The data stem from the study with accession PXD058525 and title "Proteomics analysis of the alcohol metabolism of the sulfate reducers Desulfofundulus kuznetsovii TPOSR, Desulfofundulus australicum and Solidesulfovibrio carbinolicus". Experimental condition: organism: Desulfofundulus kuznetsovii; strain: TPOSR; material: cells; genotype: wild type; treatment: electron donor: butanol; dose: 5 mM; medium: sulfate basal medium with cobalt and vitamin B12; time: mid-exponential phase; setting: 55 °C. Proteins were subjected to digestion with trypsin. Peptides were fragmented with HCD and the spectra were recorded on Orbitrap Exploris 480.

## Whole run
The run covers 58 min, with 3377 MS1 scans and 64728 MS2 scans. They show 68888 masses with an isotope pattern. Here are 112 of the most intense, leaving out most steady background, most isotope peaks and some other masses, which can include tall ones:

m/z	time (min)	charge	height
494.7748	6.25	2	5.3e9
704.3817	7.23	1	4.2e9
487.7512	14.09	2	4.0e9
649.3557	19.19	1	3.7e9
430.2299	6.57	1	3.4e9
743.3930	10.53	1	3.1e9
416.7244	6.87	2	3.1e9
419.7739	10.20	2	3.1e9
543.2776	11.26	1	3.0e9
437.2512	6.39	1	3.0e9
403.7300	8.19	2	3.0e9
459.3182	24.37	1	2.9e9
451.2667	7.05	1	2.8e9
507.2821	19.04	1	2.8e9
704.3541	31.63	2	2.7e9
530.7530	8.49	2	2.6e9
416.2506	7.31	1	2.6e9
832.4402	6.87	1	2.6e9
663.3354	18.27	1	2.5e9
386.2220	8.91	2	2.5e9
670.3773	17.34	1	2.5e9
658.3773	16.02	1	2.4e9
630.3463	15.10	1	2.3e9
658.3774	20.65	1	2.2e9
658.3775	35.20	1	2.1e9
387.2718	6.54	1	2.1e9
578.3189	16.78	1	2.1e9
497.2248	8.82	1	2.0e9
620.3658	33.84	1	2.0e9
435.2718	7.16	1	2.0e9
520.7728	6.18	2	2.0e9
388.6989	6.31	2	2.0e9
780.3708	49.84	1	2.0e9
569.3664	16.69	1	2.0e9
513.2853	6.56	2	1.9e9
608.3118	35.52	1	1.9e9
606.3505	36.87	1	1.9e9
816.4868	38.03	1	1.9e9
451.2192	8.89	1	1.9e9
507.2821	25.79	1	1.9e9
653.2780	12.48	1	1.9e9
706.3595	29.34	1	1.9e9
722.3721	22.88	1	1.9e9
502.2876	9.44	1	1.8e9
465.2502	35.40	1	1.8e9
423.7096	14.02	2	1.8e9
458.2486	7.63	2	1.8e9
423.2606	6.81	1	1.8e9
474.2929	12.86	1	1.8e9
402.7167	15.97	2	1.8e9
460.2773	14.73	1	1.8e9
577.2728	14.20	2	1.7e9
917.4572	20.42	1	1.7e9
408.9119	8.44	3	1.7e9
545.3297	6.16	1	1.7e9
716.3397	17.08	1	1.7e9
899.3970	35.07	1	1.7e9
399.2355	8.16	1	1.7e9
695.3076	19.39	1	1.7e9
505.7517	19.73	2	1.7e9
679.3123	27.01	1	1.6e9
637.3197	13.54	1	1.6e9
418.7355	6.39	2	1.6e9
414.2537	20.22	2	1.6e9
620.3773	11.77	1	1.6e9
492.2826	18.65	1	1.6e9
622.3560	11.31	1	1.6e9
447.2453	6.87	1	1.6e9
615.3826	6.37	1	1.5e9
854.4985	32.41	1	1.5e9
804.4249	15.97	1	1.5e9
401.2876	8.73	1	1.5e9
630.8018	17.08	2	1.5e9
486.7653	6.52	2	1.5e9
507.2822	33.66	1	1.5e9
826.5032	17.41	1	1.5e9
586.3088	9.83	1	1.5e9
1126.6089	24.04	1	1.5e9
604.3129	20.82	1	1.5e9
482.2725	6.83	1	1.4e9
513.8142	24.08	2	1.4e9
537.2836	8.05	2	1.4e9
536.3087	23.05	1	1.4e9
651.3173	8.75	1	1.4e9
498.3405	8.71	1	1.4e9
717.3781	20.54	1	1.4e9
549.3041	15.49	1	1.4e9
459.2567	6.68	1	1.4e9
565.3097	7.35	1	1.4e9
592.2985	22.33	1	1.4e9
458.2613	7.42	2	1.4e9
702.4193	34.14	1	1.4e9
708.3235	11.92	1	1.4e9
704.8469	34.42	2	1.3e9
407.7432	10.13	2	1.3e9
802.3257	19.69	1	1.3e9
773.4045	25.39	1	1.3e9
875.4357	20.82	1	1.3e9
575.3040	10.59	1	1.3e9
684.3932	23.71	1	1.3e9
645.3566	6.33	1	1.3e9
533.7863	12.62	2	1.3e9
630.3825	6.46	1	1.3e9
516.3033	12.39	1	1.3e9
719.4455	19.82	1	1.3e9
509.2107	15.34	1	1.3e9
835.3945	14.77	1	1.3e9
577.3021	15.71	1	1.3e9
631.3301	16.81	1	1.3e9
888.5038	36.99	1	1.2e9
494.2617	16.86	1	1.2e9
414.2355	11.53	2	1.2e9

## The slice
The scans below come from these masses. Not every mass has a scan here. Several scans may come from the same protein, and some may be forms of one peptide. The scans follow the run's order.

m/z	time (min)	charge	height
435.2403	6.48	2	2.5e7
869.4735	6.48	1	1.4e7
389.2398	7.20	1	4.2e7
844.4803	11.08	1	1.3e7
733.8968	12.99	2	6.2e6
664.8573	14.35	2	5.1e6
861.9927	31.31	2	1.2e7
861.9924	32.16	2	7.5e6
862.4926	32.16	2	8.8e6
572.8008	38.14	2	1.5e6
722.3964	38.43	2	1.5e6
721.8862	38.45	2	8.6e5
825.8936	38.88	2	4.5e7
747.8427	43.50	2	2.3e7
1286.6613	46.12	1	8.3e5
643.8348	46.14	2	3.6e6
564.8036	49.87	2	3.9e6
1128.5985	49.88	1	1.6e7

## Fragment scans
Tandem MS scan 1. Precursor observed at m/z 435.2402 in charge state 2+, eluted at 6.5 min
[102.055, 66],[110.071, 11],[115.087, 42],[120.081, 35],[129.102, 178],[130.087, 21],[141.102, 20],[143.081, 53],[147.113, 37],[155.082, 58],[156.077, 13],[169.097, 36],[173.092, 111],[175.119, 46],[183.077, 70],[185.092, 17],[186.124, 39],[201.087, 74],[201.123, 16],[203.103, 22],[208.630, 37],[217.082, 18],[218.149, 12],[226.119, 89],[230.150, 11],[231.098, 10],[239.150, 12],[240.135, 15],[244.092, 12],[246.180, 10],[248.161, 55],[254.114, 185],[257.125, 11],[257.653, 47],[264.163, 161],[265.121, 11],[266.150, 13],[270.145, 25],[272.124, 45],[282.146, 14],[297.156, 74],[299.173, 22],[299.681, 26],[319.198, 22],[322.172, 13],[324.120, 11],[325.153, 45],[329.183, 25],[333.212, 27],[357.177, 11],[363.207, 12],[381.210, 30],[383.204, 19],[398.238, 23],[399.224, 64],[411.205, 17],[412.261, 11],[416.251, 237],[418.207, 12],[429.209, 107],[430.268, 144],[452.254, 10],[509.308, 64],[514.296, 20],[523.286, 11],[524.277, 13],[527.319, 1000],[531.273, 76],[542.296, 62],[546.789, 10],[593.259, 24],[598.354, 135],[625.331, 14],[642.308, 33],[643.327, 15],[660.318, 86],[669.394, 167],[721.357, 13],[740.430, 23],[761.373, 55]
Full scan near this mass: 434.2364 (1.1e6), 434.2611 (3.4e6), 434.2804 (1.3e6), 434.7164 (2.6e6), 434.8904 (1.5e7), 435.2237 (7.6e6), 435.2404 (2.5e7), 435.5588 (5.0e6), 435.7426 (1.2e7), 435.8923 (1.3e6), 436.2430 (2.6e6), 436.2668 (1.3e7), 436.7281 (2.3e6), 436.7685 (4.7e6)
Assignment: EAAAPPSVK 0.99
Protein: Glutaconyl-CoA decarboxylase (SAMN02745219_00415, A0A1M6BJZ0, Desulfofundulus thermosubterraneus)
Explained peaks:
102.055,a1
115.087,int. AA-CO
129.102,y1-H2O
130.087,y1-NH3
141.102,int. AP-CO
143.081,int. AA
147.113,y1
169.097,int. AP
173.092,a2
183.077,b2-H2O
185.092,int. PS
201.087,b2
240.135,int. AAP
246.180,y2
254.114,b3-H2O
264.163,y5++
266.150,int. APP
272.124,b3
282.146,int. PPS
299.681,y6++
325.153,b4-H2O
333.212,y3
381.210,int. PPSV
430.268,y4
509.308,y5-H2O
527.319,y5
598.354,y6
669.394,y7
740.430,y8

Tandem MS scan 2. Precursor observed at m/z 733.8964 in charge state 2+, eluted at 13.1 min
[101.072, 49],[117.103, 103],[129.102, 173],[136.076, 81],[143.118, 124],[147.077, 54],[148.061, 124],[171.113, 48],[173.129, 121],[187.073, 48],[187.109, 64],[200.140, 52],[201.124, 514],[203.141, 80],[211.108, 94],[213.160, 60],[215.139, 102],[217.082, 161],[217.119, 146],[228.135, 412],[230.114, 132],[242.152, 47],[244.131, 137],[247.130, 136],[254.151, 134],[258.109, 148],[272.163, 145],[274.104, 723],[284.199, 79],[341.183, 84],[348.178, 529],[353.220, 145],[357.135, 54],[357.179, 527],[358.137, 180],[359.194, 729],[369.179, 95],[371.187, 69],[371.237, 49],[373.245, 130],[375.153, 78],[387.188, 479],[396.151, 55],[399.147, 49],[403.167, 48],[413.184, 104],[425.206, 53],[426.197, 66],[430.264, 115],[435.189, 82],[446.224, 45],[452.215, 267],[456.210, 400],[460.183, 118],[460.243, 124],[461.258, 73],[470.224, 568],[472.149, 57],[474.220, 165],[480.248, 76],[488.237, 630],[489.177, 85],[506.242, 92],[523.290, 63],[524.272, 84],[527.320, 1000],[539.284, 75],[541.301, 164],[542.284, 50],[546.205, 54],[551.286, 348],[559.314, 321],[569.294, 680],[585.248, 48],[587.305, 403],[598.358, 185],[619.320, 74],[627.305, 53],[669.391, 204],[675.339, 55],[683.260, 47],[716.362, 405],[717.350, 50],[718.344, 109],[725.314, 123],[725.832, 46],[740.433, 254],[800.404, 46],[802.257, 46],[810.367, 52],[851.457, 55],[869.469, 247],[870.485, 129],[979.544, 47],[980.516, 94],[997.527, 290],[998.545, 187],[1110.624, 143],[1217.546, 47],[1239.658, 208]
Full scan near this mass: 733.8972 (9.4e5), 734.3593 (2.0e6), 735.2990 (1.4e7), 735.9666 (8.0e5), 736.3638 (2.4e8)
Against scan 1, the neutral mass is about 597.31 Da heavier. Recurring here: that scan's y4, y5, y6, y7 and y8.
Assignment: VQEIQEAAAPPSVK 0.99
Protein: Glutaconyl-CoA decarboxylase (SAMN02745219_00415, A0A1M6BJZ0, Desulfofundulus thermosubterraneus)
Explained peaks:
101.072,immonium Q
129.102,y1-H2O
200.140,a2
211.108,b2-NH3
228.135,b2
357.179,b3
430.264,y4
527.320,y5
598.358,y6
669.391,y7
740.433,y8
851.457,y9-H2O
869.469,y9
980.516,y10-NH3
997.527,y10
1110.624,y11
1239.658,y12

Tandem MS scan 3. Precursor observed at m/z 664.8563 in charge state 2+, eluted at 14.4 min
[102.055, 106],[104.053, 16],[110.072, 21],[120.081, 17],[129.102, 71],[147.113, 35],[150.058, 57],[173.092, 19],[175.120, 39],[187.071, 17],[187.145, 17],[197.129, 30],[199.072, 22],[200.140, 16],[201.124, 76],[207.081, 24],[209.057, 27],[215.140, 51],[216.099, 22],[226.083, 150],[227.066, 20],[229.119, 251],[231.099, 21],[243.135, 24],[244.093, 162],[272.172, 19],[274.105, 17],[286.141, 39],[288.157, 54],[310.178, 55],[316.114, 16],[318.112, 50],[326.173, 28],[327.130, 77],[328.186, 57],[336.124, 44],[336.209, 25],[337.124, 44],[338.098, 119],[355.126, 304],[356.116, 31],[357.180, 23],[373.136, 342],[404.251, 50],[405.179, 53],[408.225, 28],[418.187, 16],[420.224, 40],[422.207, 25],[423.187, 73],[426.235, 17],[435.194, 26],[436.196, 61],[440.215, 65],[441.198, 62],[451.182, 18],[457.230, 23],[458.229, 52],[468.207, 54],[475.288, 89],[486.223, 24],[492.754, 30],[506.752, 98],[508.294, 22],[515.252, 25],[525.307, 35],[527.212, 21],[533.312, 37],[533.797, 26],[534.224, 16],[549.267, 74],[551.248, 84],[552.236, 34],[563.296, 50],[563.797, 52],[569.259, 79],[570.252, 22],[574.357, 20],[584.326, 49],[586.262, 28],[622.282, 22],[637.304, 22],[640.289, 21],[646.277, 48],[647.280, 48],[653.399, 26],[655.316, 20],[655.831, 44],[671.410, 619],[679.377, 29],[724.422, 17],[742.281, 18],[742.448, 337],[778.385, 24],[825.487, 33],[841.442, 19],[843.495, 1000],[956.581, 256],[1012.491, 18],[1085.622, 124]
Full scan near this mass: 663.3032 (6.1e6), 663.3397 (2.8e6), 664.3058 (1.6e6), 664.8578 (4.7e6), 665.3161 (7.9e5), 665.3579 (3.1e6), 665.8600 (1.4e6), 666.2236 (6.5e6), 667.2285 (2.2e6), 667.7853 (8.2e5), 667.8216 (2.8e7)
Assignment: ENEITAPVAGTVK 0.99
Protein: Glutaconyl-CoA decarboxylase (SAMN02745219_00415, A0A1M6BJZ0, Desulfofundulus thermosubterraneus)
Explained peaks:
102.055,a1
129.102,y1-H2O
147.113,y1
173.092,int. TA
187.145,int. IT-CO
197.129,int. PV
201.124,int. TV
215.140,int. IT
216.099,a2
226.083,b2-H2O
227.066,b2-NH3
243.135,int. EI
244.093,b2
336.209,y7++
355.126,b3-H2O
357.180,int. NEI
373.136,b3
404.251,y4
426.235,int. PVAGT
458.229,a4
468.207,b4-H2O
475.288,y5
486.223,b4
525.307,int. PVAGTV
569.259,b5-H2O
574.357,y6
640.289,b6-H2O
653.399,y7-H2O
671.410,y7
742.448,y8
825.487,y9-H2O
843.495,y9
956.581,y10
1085.622,y11

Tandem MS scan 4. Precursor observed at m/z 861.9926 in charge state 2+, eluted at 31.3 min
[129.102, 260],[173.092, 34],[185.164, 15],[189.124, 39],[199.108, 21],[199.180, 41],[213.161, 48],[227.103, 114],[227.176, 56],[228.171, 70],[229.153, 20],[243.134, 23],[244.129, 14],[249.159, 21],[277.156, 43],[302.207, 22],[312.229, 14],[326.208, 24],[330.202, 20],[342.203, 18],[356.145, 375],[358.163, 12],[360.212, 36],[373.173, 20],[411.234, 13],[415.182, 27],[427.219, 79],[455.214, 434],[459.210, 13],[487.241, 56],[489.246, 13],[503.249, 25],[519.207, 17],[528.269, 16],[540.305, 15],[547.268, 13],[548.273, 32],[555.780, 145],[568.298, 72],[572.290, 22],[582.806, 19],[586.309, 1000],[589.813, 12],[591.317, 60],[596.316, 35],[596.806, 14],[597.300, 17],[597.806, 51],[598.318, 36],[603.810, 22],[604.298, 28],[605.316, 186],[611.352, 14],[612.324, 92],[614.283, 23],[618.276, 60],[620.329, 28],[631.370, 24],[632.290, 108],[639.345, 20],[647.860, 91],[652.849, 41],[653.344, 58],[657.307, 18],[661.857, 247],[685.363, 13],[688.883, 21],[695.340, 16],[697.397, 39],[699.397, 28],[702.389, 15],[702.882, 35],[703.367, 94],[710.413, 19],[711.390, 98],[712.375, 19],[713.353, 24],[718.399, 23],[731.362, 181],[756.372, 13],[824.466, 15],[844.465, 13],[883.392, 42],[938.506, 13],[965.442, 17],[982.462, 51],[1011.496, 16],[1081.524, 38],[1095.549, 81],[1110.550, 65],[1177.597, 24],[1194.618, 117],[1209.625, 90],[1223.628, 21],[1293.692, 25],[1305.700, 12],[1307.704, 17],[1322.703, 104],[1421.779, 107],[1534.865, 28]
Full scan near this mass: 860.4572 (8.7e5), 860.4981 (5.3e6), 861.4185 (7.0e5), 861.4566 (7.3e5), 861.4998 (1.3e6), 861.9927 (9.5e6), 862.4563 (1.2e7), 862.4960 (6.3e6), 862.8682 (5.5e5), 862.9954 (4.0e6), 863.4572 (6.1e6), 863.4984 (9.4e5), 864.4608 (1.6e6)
Assignment: VKPGQTVNNGDVLVIIG 0.99
Protein: Glutaconyl-CoA decarboxylase (SAMN02745219_00415, A0A1M6BJZ0, Desulfofundulus thermosubterraneus)
Explained peaks:
189.124,y2
228.171,b2
302.207,y3
312.229,int. VLV
411.234,int. KPGQ
547.268,b11-NH3++
555.780,b11++
596.316,b12-H2O++
596.806,b12-NH3++
597.300,int. PGQTVN
605.316,b12++
611.352,b6
652.849,b13-H2O++
653.344,b13-NH3++
661.857,b13++
702.389,b14-H2O++
702.882,b14-NH3++
710.413,b7
711.390,b14++
824.466,b8
938.506,b9
1110.550,b11
1209.625,b12
1322.703,b13
1421.779,b14
1534.865,b15

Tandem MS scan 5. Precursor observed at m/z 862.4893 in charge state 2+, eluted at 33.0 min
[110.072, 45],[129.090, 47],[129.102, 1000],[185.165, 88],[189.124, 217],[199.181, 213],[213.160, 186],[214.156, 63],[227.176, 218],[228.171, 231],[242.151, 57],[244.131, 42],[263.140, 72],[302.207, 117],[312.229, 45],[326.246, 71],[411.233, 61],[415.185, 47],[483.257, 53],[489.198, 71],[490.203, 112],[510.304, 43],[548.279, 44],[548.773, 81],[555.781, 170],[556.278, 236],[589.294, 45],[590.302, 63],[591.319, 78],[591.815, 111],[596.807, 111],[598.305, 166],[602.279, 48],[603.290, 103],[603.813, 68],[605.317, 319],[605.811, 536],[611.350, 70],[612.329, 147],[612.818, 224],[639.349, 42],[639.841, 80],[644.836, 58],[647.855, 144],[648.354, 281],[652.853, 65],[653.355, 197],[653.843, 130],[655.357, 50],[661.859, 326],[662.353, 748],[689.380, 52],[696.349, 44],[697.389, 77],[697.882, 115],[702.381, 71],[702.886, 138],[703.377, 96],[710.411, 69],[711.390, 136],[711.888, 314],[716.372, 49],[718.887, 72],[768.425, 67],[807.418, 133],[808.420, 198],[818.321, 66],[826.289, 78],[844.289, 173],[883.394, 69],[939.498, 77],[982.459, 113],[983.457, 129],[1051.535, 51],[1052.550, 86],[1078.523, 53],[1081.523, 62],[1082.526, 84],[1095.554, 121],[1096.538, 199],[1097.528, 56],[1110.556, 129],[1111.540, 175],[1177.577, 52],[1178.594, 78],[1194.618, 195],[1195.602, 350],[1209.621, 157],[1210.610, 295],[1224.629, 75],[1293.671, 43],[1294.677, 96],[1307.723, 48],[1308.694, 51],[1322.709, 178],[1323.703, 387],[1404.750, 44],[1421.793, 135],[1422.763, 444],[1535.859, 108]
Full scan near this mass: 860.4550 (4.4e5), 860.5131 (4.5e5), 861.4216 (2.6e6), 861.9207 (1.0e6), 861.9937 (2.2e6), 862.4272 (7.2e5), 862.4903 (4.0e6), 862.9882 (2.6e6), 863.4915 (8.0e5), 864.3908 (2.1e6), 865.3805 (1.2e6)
Against scan 4, the neutral mass is about 0.99 Da heavier. Recurring here: that scan's b2, b6, b7, y2 and y3. Shifted by that mass, divided by the ion's charge: that scan's b9 to 939.498, b11 to 1111.540, b11++ to 556.278, b12 to 1210.610, b12++ to 605.811.
Assignment: VKPGQTVNN[Deamidated]GDVLVIIG 0.80 or VKPGQTVN[Deamidated]NGDVLVIIG 0.20
Too few site-determining ions to place the modification firmly.
Protein: Glutaconyl-CoA decarboxylase (SAMN02745219_00415, A0A1M6BJZ0, Desulfofundulus thermosubterraneus)
Explained peaks, taking the likeliest candidate:
189.124,y2
228.171,b2
302.207,y3
312.229,int. VLV
326.246,int. LVI
483.257,int. PGQTV
510.304,b5
556.278,b11++
596.807,b12-H2O++
605.811,b12++
611.350,b6
653.355,b13-H2O++
653.843,b13-NH3++
662.353,b13++
702.886,b14-H2O++
703.377,b14-NH3++
710.411,b7
711.888,b14++
768.425,b15++
939.498,b9
1111.540,b11
1210.610,b12
1323.703,b13
1404.750,b14-H2O
1422.763,b14
1535.859,b15

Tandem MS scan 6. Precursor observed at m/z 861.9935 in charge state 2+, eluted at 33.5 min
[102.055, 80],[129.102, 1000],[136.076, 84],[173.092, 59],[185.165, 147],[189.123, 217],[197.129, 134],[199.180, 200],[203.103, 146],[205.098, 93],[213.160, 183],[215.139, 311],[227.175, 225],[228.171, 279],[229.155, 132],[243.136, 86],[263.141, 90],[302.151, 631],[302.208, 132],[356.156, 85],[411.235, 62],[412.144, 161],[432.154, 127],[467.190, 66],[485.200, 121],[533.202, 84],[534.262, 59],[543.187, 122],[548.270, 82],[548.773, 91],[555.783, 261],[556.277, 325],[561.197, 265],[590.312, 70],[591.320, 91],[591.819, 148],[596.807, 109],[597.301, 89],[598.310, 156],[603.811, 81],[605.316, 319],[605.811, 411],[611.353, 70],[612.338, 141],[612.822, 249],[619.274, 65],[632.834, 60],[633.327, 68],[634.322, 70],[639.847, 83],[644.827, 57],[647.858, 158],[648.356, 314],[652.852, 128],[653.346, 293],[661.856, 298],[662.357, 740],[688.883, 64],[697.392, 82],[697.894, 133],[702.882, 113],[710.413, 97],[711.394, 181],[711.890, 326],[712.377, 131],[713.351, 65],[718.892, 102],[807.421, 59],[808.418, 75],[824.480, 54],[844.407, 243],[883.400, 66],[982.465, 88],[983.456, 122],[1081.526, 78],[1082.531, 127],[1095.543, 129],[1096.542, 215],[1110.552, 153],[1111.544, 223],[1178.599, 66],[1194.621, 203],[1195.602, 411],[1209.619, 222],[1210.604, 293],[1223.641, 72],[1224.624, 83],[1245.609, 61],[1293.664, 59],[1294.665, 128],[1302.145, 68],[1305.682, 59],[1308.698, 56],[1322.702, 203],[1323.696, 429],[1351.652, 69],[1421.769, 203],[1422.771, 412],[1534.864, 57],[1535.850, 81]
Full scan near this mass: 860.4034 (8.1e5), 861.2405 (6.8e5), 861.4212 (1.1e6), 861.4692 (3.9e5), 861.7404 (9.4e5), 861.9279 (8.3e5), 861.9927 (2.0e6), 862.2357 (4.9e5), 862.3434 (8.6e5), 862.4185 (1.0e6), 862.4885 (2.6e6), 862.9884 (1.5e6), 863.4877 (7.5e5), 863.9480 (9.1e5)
The same precursor as scan 4, but 2 min later. Recurring here: scan 4's b12++, b13, b13++, b14, b14++, b15, y2 and y3.
Assignment: VKPGQTVNNGDVLVIIG 0.99
Protein: Glutaconyl-CoA decarboxylase (SAMN02745219_00415, A0A1M6BJZ0, Desulfofundulus thermosubterraneus)
Explained peaks:
189.123,y2
228.171,b2
302.208,y3
411.235,int. KPGQ
555.783,b11++
596.807,b12-NH3++
597.301,int. PGQTVN
605.316,b12++
611.353,b6
652.852,b13-H2O++
653.346,b13-NH3++
661.856,b13++
702.882,b14-NH3++
710.413,b7
711.394,b14++
824.480,b16++
1110.552,b11
1209.619,b12
1305.682,b13-NH3
1322.702,b13
1421.769,b14
1534.864,b15

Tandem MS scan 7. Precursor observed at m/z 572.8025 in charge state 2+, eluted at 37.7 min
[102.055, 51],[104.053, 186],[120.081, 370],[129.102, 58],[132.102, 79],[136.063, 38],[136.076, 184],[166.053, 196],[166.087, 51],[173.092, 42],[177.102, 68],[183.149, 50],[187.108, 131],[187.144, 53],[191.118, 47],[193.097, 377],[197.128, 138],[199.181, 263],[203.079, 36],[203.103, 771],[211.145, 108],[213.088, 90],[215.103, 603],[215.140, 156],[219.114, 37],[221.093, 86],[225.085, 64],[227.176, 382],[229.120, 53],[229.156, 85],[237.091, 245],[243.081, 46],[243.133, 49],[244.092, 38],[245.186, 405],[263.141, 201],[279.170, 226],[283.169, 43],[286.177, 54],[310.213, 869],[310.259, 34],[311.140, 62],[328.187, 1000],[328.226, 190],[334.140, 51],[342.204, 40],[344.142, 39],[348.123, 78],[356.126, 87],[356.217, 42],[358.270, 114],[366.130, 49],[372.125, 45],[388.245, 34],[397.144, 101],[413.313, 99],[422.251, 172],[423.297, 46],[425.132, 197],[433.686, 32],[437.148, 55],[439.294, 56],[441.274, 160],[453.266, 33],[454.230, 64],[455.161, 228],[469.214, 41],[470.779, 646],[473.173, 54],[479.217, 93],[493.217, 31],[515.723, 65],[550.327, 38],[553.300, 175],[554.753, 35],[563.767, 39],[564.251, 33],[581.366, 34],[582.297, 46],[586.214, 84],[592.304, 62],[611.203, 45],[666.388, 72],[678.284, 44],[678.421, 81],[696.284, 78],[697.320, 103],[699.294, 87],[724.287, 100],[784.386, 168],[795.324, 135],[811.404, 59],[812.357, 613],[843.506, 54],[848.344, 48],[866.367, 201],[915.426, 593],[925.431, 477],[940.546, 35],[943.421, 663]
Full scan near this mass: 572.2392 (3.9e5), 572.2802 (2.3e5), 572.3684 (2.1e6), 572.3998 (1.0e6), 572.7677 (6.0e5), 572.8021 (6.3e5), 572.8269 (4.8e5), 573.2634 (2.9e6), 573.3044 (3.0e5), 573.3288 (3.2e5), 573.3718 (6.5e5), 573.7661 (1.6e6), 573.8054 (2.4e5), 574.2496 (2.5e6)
Assignment: AGDPLVILEAM[Oxidation] 0.80
Protein: Glutaconyl-CoA decarboxylase (SAMN02745219_00415, A0A1M6BJZ0, Desulfofundulus thermosubterraneus), if the peptide is right
Explained peaks:
102.055,immonium E
104.053,immonium M
166.053,y1
173.092,y2-CH4SO
237.091,y2
244.092,b3
348.123,y3-H2O
366.130,y3
454.230,b5
479.217,y4
553.300,b6
592.304,y5
666.388,b7

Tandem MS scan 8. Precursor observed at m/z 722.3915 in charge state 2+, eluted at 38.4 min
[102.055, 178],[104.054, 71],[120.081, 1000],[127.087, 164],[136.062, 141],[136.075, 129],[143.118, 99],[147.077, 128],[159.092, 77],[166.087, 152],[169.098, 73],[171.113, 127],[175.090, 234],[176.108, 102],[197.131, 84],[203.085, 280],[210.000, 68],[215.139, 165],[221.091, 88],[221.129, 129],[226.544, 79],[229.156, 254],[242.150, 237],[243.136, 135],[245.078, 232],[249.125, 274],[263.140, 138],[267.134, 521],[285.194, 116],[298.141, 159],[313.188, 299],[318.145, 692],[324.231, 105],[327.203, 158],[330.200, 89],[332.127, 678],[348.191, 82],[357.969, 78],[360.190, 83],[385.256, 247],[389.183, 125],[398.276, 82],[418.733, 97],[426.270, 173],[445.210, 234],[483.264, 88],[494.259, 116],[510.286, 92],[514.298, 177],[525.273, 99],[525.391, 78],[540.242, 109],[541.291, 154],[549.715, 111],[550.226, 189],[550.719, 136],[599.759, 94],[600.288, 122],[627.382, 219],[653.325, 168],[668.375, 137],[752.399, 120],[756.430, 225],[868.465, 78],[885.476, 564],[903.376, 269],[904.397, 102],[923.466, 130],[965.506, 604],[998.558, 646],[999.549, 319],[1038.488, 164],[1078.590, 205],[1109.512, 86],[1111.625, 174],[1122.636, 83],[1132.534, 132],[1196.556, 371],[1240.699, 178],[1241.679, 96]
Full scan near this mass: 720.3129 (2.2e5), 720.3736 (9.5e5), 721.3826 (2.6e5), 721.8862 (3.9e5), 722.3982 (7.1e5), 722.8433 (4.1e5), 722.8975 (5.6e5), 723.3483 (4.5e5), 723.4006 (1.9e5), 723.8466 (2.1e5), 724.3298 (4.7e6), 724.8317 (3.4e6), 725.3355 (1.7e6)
Assignment: AMEIIEELEPLR with an M+1 precursor 0.90
Protein: Anthranilate synthase component 1 (SAMN02745219_02008, A0A1M6HGA7, Desulfofundulus thermosubterraneus)
Explained peaks:
102.055,immonium E
104.054,immonium M
175.090,a2
203.085,b2
332.127,b3
385.256,y3
445.210,b4
514.298,y4
627.382,y5
756.430,y6
885.476,y7
998.558,y8
1111.625,y9
1240.699,y10

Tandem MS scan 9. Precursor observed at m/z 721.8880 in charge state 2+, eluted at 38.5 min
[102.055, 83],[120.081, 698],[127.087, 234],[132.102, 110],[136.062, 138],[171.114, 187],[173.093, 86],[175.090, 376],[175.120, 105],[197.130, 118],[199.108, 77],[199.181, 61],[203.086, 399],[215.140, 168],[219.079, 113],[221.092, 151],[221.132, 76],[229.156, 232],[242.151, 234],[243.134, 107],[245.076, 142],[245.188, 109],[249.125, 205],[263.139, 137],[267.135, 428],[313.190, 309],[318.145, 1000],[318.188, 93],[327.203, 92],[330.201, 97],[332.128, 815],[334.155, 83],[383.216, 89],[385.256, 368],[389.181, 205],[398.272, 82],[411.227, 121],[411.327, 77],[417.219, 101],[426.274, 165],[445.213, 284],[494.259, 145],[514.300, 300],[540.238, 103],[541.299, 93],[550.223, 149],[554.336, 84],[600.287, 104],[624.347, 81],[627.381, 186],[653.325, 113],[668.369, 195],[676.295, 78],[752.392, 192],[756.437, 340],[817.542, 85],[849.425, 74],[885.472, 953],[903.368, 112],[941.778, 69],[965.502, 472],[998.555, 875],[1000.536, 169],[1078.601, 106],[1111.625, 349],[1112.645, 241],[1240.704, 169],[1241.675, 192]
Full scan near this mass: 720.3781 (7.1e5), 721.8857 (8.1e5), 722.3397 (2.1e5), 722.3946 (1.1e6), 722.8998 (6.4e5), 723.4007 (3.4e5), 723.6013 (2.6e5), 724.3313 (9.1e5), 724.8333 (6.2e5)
Assignment: AMEIIEELEPLR 0.90
Protein: Anthranilate synthase component 1 (SAMN02745219_02008, A0A1M6HGA7, Desulfofundulus thermosubterraneus)
Explained peaks:
102.055,immonium E
175.090,a2
175.120,y1
203.086,b2
332.128,b3
385.256,y3
417.219,a4
445.213,b4
514.300,y4
627.381,y5
756.437,y6
885.472,y7
998.555,y8
1111.625,y9

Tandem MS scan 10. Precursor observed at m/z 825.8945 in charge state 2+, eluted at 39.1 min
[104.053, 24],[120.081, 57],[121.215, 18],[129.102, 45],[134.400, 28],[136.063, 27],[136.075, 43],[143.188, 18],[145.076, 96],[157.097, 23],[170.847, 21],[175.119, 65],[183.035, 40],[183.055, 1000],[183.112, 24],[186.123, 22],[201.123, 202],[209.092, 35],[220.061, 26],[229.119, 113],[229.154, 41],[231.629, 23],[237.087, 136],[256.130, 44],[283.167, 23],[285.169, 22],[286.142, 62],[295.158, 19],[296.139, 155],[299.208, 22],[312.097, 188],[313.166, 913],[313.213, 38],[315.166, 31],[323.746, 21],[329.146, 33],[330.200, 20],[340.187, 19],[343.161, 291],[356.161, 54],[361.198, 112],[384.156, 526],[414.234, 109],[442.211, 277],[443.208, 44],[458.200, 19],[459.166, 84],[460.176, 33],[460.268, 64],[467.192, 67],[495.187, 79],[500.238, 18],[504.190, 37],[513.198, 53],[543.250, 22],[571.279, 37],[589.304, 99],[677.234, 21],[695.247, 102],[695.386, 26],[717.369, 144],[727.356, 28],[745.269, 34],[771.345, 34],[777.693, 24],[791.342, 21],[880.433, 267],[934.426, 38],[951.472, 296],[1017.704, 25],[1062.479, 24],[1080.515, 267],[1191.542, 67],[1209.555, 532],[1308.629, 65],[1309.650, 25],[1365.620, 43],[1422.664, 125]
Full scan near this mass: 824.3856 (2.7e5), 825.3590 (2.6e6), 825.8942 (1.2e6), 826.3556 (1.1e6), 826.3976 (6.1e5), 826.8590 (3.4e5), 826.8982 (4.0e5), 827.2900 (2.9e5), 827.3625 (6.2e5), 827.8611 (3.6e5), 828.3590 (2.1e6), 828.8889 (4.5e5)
Assignment: DLGGVEEAYQEVWR 0.99
Protein: Phosphoribosylaminoimidazole-succinocarboxamide synthase (purC, A0A1M6IVI9, Desulfofundulus thermosubterraneus)
Explained peaks:
136.075,immonium Y
175.119,y1
201.123,a2
229.119,b2
286.142,b3
315.166,a4
343.161,b4
361.198,y2
460.268,y3
571.279,b6
589.304,y4
717.369,y5
771.345,b8
880.433,y6
934.426,b9
951.472,y7
1062.479,b10
1080.515,y8
1191.542,y9-H2O
1209.555,y9
1308.629,y10
1422.664,y12

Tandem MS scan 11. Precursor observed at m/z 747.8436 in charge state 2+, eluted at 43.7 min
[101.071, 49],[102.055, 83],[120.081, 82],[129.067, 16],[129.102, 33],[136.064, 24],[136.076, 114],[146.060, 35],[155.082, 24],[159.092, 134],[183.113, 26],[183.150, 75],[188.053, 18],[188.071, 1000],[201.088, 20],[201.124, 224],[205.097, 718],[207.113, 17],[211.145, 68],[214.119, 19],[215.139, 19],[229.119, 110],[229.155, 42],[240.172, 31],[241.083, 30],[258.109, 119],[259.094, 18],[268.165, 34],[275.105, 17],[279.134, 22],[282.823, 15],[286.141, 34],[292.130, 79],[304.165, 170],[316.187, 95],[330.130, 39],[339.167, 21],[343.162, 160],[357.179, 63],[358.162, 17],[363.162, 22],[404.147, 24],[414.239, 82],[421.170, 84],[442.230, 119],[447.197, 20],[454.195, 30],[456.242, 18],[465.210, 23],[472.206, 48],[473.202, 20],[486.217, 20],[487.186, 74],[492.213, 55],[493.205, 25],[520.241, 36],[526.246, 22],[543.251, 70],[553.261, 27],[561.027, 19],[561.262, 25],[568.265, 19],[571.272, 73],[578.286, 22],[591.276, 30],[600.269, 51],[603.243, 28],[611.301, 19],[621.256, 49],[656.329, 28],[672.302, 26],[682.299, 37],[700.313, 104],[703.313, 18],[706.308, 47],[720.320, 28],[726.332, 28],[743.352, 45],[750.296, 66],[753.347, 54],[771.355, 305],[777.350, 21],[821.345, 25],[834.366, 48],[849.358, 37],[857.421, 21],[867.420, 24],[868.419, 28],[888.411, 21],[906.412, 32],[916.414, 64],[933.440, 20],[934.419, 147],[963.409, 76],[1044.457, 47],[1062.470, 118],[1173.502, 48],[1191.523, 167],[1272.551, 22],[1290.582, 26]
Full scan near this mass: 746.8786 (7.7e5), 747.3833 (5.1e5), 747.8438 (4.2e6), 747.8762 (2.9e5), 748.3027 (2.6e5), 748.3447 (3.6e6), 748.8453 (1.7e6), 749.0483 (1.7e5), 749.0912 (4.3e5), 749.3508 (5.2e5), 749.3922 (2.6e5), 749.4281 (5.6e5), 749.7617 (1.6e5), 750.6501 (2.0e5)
Relative to scan 10, this peptide measures about 156.10 Da lighter. Shared peaks include that scan's b2, b3, b4, b6, b8, b9 and b10. Moved by the same mass: scan 10's y2 to 205.097 (y1 here), y3 to 304.165 (y2 here), y5 to 561.262 (y4 here).
Assignment: DLGGVEEAYQEVW 0.99
Protein: Phosphoribosylaminoimidazole-succinocarboxamide synthase (purC, A0A1M6IVI9, Desulfofundulus thermosubterraneus)
Explained peaks:
101.071,immonium Q
102.055,immonium E
136.076,immonium Y
159.092,immonium W
201.088,int. EA
201.124,a2
205.097,y1
214.119,int. GGV
229.119,b2
241.083,int. EE-H2O
258.109,int. QE
259.094,int. EE
286.141,b3
292.130,int. YQ
304.165,y2
330.130,int. EEA
339.167,int. QEV-H2O
343.162,b4
357.179,int. QEV
358.162,int. VEE
421.170,int. YQE
442.230,b5
492.213,int. EAYQ
520.241,int. YQEV
543.251,y4-H2O
553.261,b6-H2O
561.262,y4
571.272,b6
682.299,b7-H2O
700.313,b7
706.308,y5-H2O
753.347,b8-H2O
771.355,b8
777.350,y6-H2O
906.412,y7-H2O
916.414,b9-H2O
934.419,b9
1044.457,b10-H2O
1062.470,b10
1173.502,b11-H2O
1191.523,b11
1290.582,b12

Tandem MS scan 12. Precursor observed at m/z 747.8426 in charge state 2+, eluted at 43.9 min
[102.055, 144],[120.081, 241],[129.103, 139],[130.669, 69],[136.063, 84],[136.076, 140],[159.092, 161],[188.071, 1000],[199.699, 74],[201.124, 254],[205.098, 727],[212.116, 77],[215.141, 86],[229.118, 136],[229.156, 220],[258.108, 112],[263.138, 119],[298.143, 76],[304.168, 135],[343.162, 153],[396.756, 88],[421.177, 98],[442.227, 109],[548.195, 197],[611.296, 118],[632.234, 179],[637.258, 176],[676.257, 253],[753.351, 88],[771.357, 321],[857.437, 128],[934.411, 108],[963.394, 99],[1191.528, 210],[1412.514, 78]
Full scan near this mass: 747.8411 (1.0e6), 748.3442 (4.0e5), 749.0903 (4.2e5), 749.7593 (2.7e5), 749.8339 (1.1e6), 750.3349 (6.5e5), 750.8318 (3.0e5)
The same precursor as scan 11 and at about the same time. Shared peaks include that scan's b2, b4, b5, b8, b9, b11, y1 and y2.
Assignment: DLGGVEEAYQEVW 0.99
Protein: Phosphoribosylaminoimidazole-succinocarboxamide synthase (purC, A0A1M6IVI9, Desulfofundulus thermosubterraneus)
Explained peaks:
102.055,immonium E
136.076,immonium Y
159.092,immonium W
201.124,a2
205.098,y1
229.118,b2
304.168,y2
343.162,b4
442.227,b5
753.351,b8-H2O
771.357,b8
934.411,b9
1191.528,b11

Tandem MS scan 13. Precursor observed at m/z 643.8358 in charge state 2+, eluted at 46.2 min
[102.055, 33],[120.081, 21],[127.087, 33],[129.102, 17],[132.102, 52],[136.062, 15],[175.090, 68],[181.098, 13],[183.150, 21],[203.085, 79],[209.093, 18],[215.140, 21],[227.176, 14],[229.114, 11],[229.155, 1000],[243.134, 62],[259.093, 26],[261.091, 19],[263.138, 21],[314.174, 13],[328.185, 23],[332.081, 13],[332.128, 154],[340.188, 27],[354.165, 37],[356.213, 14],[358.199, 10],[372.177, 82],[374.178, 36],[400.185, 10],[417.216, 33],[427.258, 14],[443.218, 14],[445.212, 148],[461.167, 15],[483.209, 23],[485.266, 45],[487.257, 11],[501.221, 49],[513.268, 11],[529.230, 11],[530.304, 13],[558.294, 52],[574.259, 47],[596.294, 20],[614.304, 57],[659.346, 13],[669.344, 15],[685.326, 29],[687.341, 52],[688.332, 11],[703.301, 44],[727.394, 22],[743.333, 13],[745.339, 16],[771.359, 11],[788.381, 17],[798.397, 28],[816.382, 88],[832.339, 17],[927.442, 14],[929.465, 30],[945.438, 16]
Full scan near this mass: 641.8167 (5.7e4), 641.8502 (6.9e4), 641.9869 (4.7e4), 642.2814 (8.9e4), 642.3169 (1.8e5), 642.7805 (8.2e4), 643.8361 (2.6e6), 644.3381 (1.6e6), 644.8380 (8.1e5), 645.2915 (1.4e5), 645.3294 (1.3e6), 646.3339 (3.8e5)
Compared with scan 9, the neutral mass is about 156.10 Da lighter. Shared peaks include that scan's b2, b3 and b4. Shifted by that mass: that scan's y3 to 229.155 (y2 here), y4 to 358.199 (y3 here).
Assignment: AMEIIEELEPL 0.99
Protein: Anthranilate synthase component 1 (SAMN02745219_02008, A0A1M6HGA7, Desulfofundulus thermosubterraneus)
Explained peaks:
102.055,immonium E
132.102,y1
175.090,a2
203.085,b2
215.140,int. EI-CO
227.176,int. II
229.155,y2
243.134,int. EI
259.093,int. EE
261.091,int. ME
332.128,b3
340.188,y3-H2O
354.165,int. IEE-H2O
358.199,y3
372.177,int. IEE
374.178,int. MEI
417.216,a4
445.212,b4
487.257,int. MEII
501.221,int. EELE
530.304,a5
558.294,b5
659.346,a6
687.341,b6
816.382,b7
929.465,b8

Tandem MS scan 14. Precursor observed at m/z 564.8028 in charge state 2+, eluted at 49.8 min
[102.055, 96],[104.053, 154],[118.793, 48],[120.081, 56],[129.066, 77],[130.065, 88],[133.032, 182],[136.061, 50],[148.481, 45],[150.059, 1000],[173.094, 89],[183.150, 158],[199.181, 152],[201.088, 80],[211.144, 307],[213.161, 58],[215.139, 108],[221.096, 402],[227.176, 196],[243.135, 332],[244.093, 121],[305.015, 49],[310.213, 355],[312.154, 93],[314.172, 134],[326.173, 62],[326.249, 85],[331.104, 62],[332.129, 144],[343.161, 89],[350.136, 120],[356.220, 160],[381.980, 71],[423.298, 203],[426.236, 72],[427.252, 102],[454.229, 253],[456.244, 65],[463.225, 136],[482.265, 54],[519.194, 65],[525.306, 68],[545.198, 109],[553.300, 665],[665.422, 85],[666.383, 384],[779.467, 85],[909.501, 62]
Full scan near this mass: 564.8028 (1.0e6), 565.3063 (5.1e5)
Assignment: AGDPLVILEAM 0.99
Protein: Glutaconyl-CoA decarboxylase (SAMN02745219_00415, A0A1M6BJZ0, Desulfofundulus thermosubterraneus)
Explained peaks:
102.055,immonium E
104.053,immonium M
129.066,b2
150.059,y1
173.094,int. EA-CO
183.150,int. PL-CO
199.181,int. IL-CO
201.088,int. EA
211.144,int. PL
213.161,int. LV
215.139,int. LE-CO
221.096,y2
227.176,int. IL
243.135,int. LE
244.093,b3
310.213,int. PLV
314.172,int. LEA
326.173,int. DPL
332.129,y3-H2O
350.136,y3
356.220,int. ILE
423.298,int. PLVI
426.236,a5
427.252,int. ILEA
454.229,b5
463.225,y4
525.306,a6
553.300,b6
665.422,int. PLVILE
666.383,b7
779.467,b8

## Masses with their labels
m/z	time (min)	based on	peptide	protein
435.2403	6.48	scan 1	EAAAPPSVK	Glutaconyl-CoA decarboxylase (A0A1M6BJZ0)
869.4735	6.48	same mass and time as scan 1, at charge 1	EAAAPPSVK	Glutaconyl-CoA decarboxylase (A0A1M6BJZ0)
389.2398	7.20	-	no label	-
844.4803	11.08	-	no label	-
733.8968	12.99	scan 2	VQEIQEAAAPPSVK	Glutaconyl-CoA decarboxylase (A0A1M6BJZ0)
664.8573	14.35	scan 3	ENEITAPVAGTVK	Glutaconyl-CoA decarboxylase (A0A1M6BJZ0)
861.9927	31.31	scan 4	VKPGQTVNNGDVLVIIG	Glutaconyl-CoA decarboxylase (A0A1M6BJZ0)
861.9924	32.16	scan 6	VKPGQTVNNGDVLVIIG	Glutaconyl-CoA decarboxylase (A0A1M6BJZ0)
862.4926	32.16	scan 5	VKPGQTVNN[Deamidated]GDVLVIIG (site uncertain)	Glutaconyl-CoA decarboxylase (A0A1M6BJZ0)
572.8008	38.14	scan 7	AGDPLVILEAM[Oxidation] (uncertain)	Glutaconyl-CoA decarboxylase (A0A1M6BJZ0), if the peptide is right
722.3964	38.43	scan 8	AMEIIEELEPLR with an M+1 precursor	Anthranilate synthase component 1 (A0A1M6HGA7)
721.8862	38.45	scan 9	AMEIIEELEPLR	Anthranilate synthase component 1 (A0A1M6HGA7)
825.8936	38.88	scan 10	DLGGVEEAYQEVWR	purC
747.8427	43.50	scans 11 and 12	DLGGVEEAYQEVW	purC
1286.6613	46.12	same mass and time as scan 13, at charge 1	AMEIIEELEPL	Anthranilate synthase component 1 (A0A1M6HGA7)
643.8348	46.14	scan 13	AMEIIEELEPL	Anthranilate synthase component 1 (A0A1M6HGA7)
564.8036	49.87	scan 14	AGDPLVILEAM	Glutaconyl-CoA decarboxylase (A0A1M6BJZ0)
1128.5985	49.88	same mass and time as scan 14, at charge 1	AGDPLVILEAM	Glutaconyl-CoA decarboxylase (A0A1M6BJZ0)

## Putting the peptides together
- Scans 1, 2, 3, 4, 5, 6 and 14: 5 peptides of Glutaconyl-CoA decarboxylase (SAMN02745219_00415, A0A1M6BJZ0, Desulfofundulus thermosubterraneus). These scans cover residues 17-30, 100-110, 113-125 and 129-145 of its 145 residues. Scan 7 may belong here too.
- Scans 8, 9 and 13: 2 peptides of Anthranilate synthase component 1 (SAMN02745219_02008, A0A1M6HGA7, Desulfofundulus thermosubterraneus). These scans cover residues 468-479 of its 550 residues.
- Scans 10, 11 and 12: 2 peptides of Phosphoribosylaminoimidazole-succinocarboxamide synthase (purC, A0A1M6IVI9, Desulfofundulus thermosubterraneus). These scans cover residues 217-230 of its 234 residues.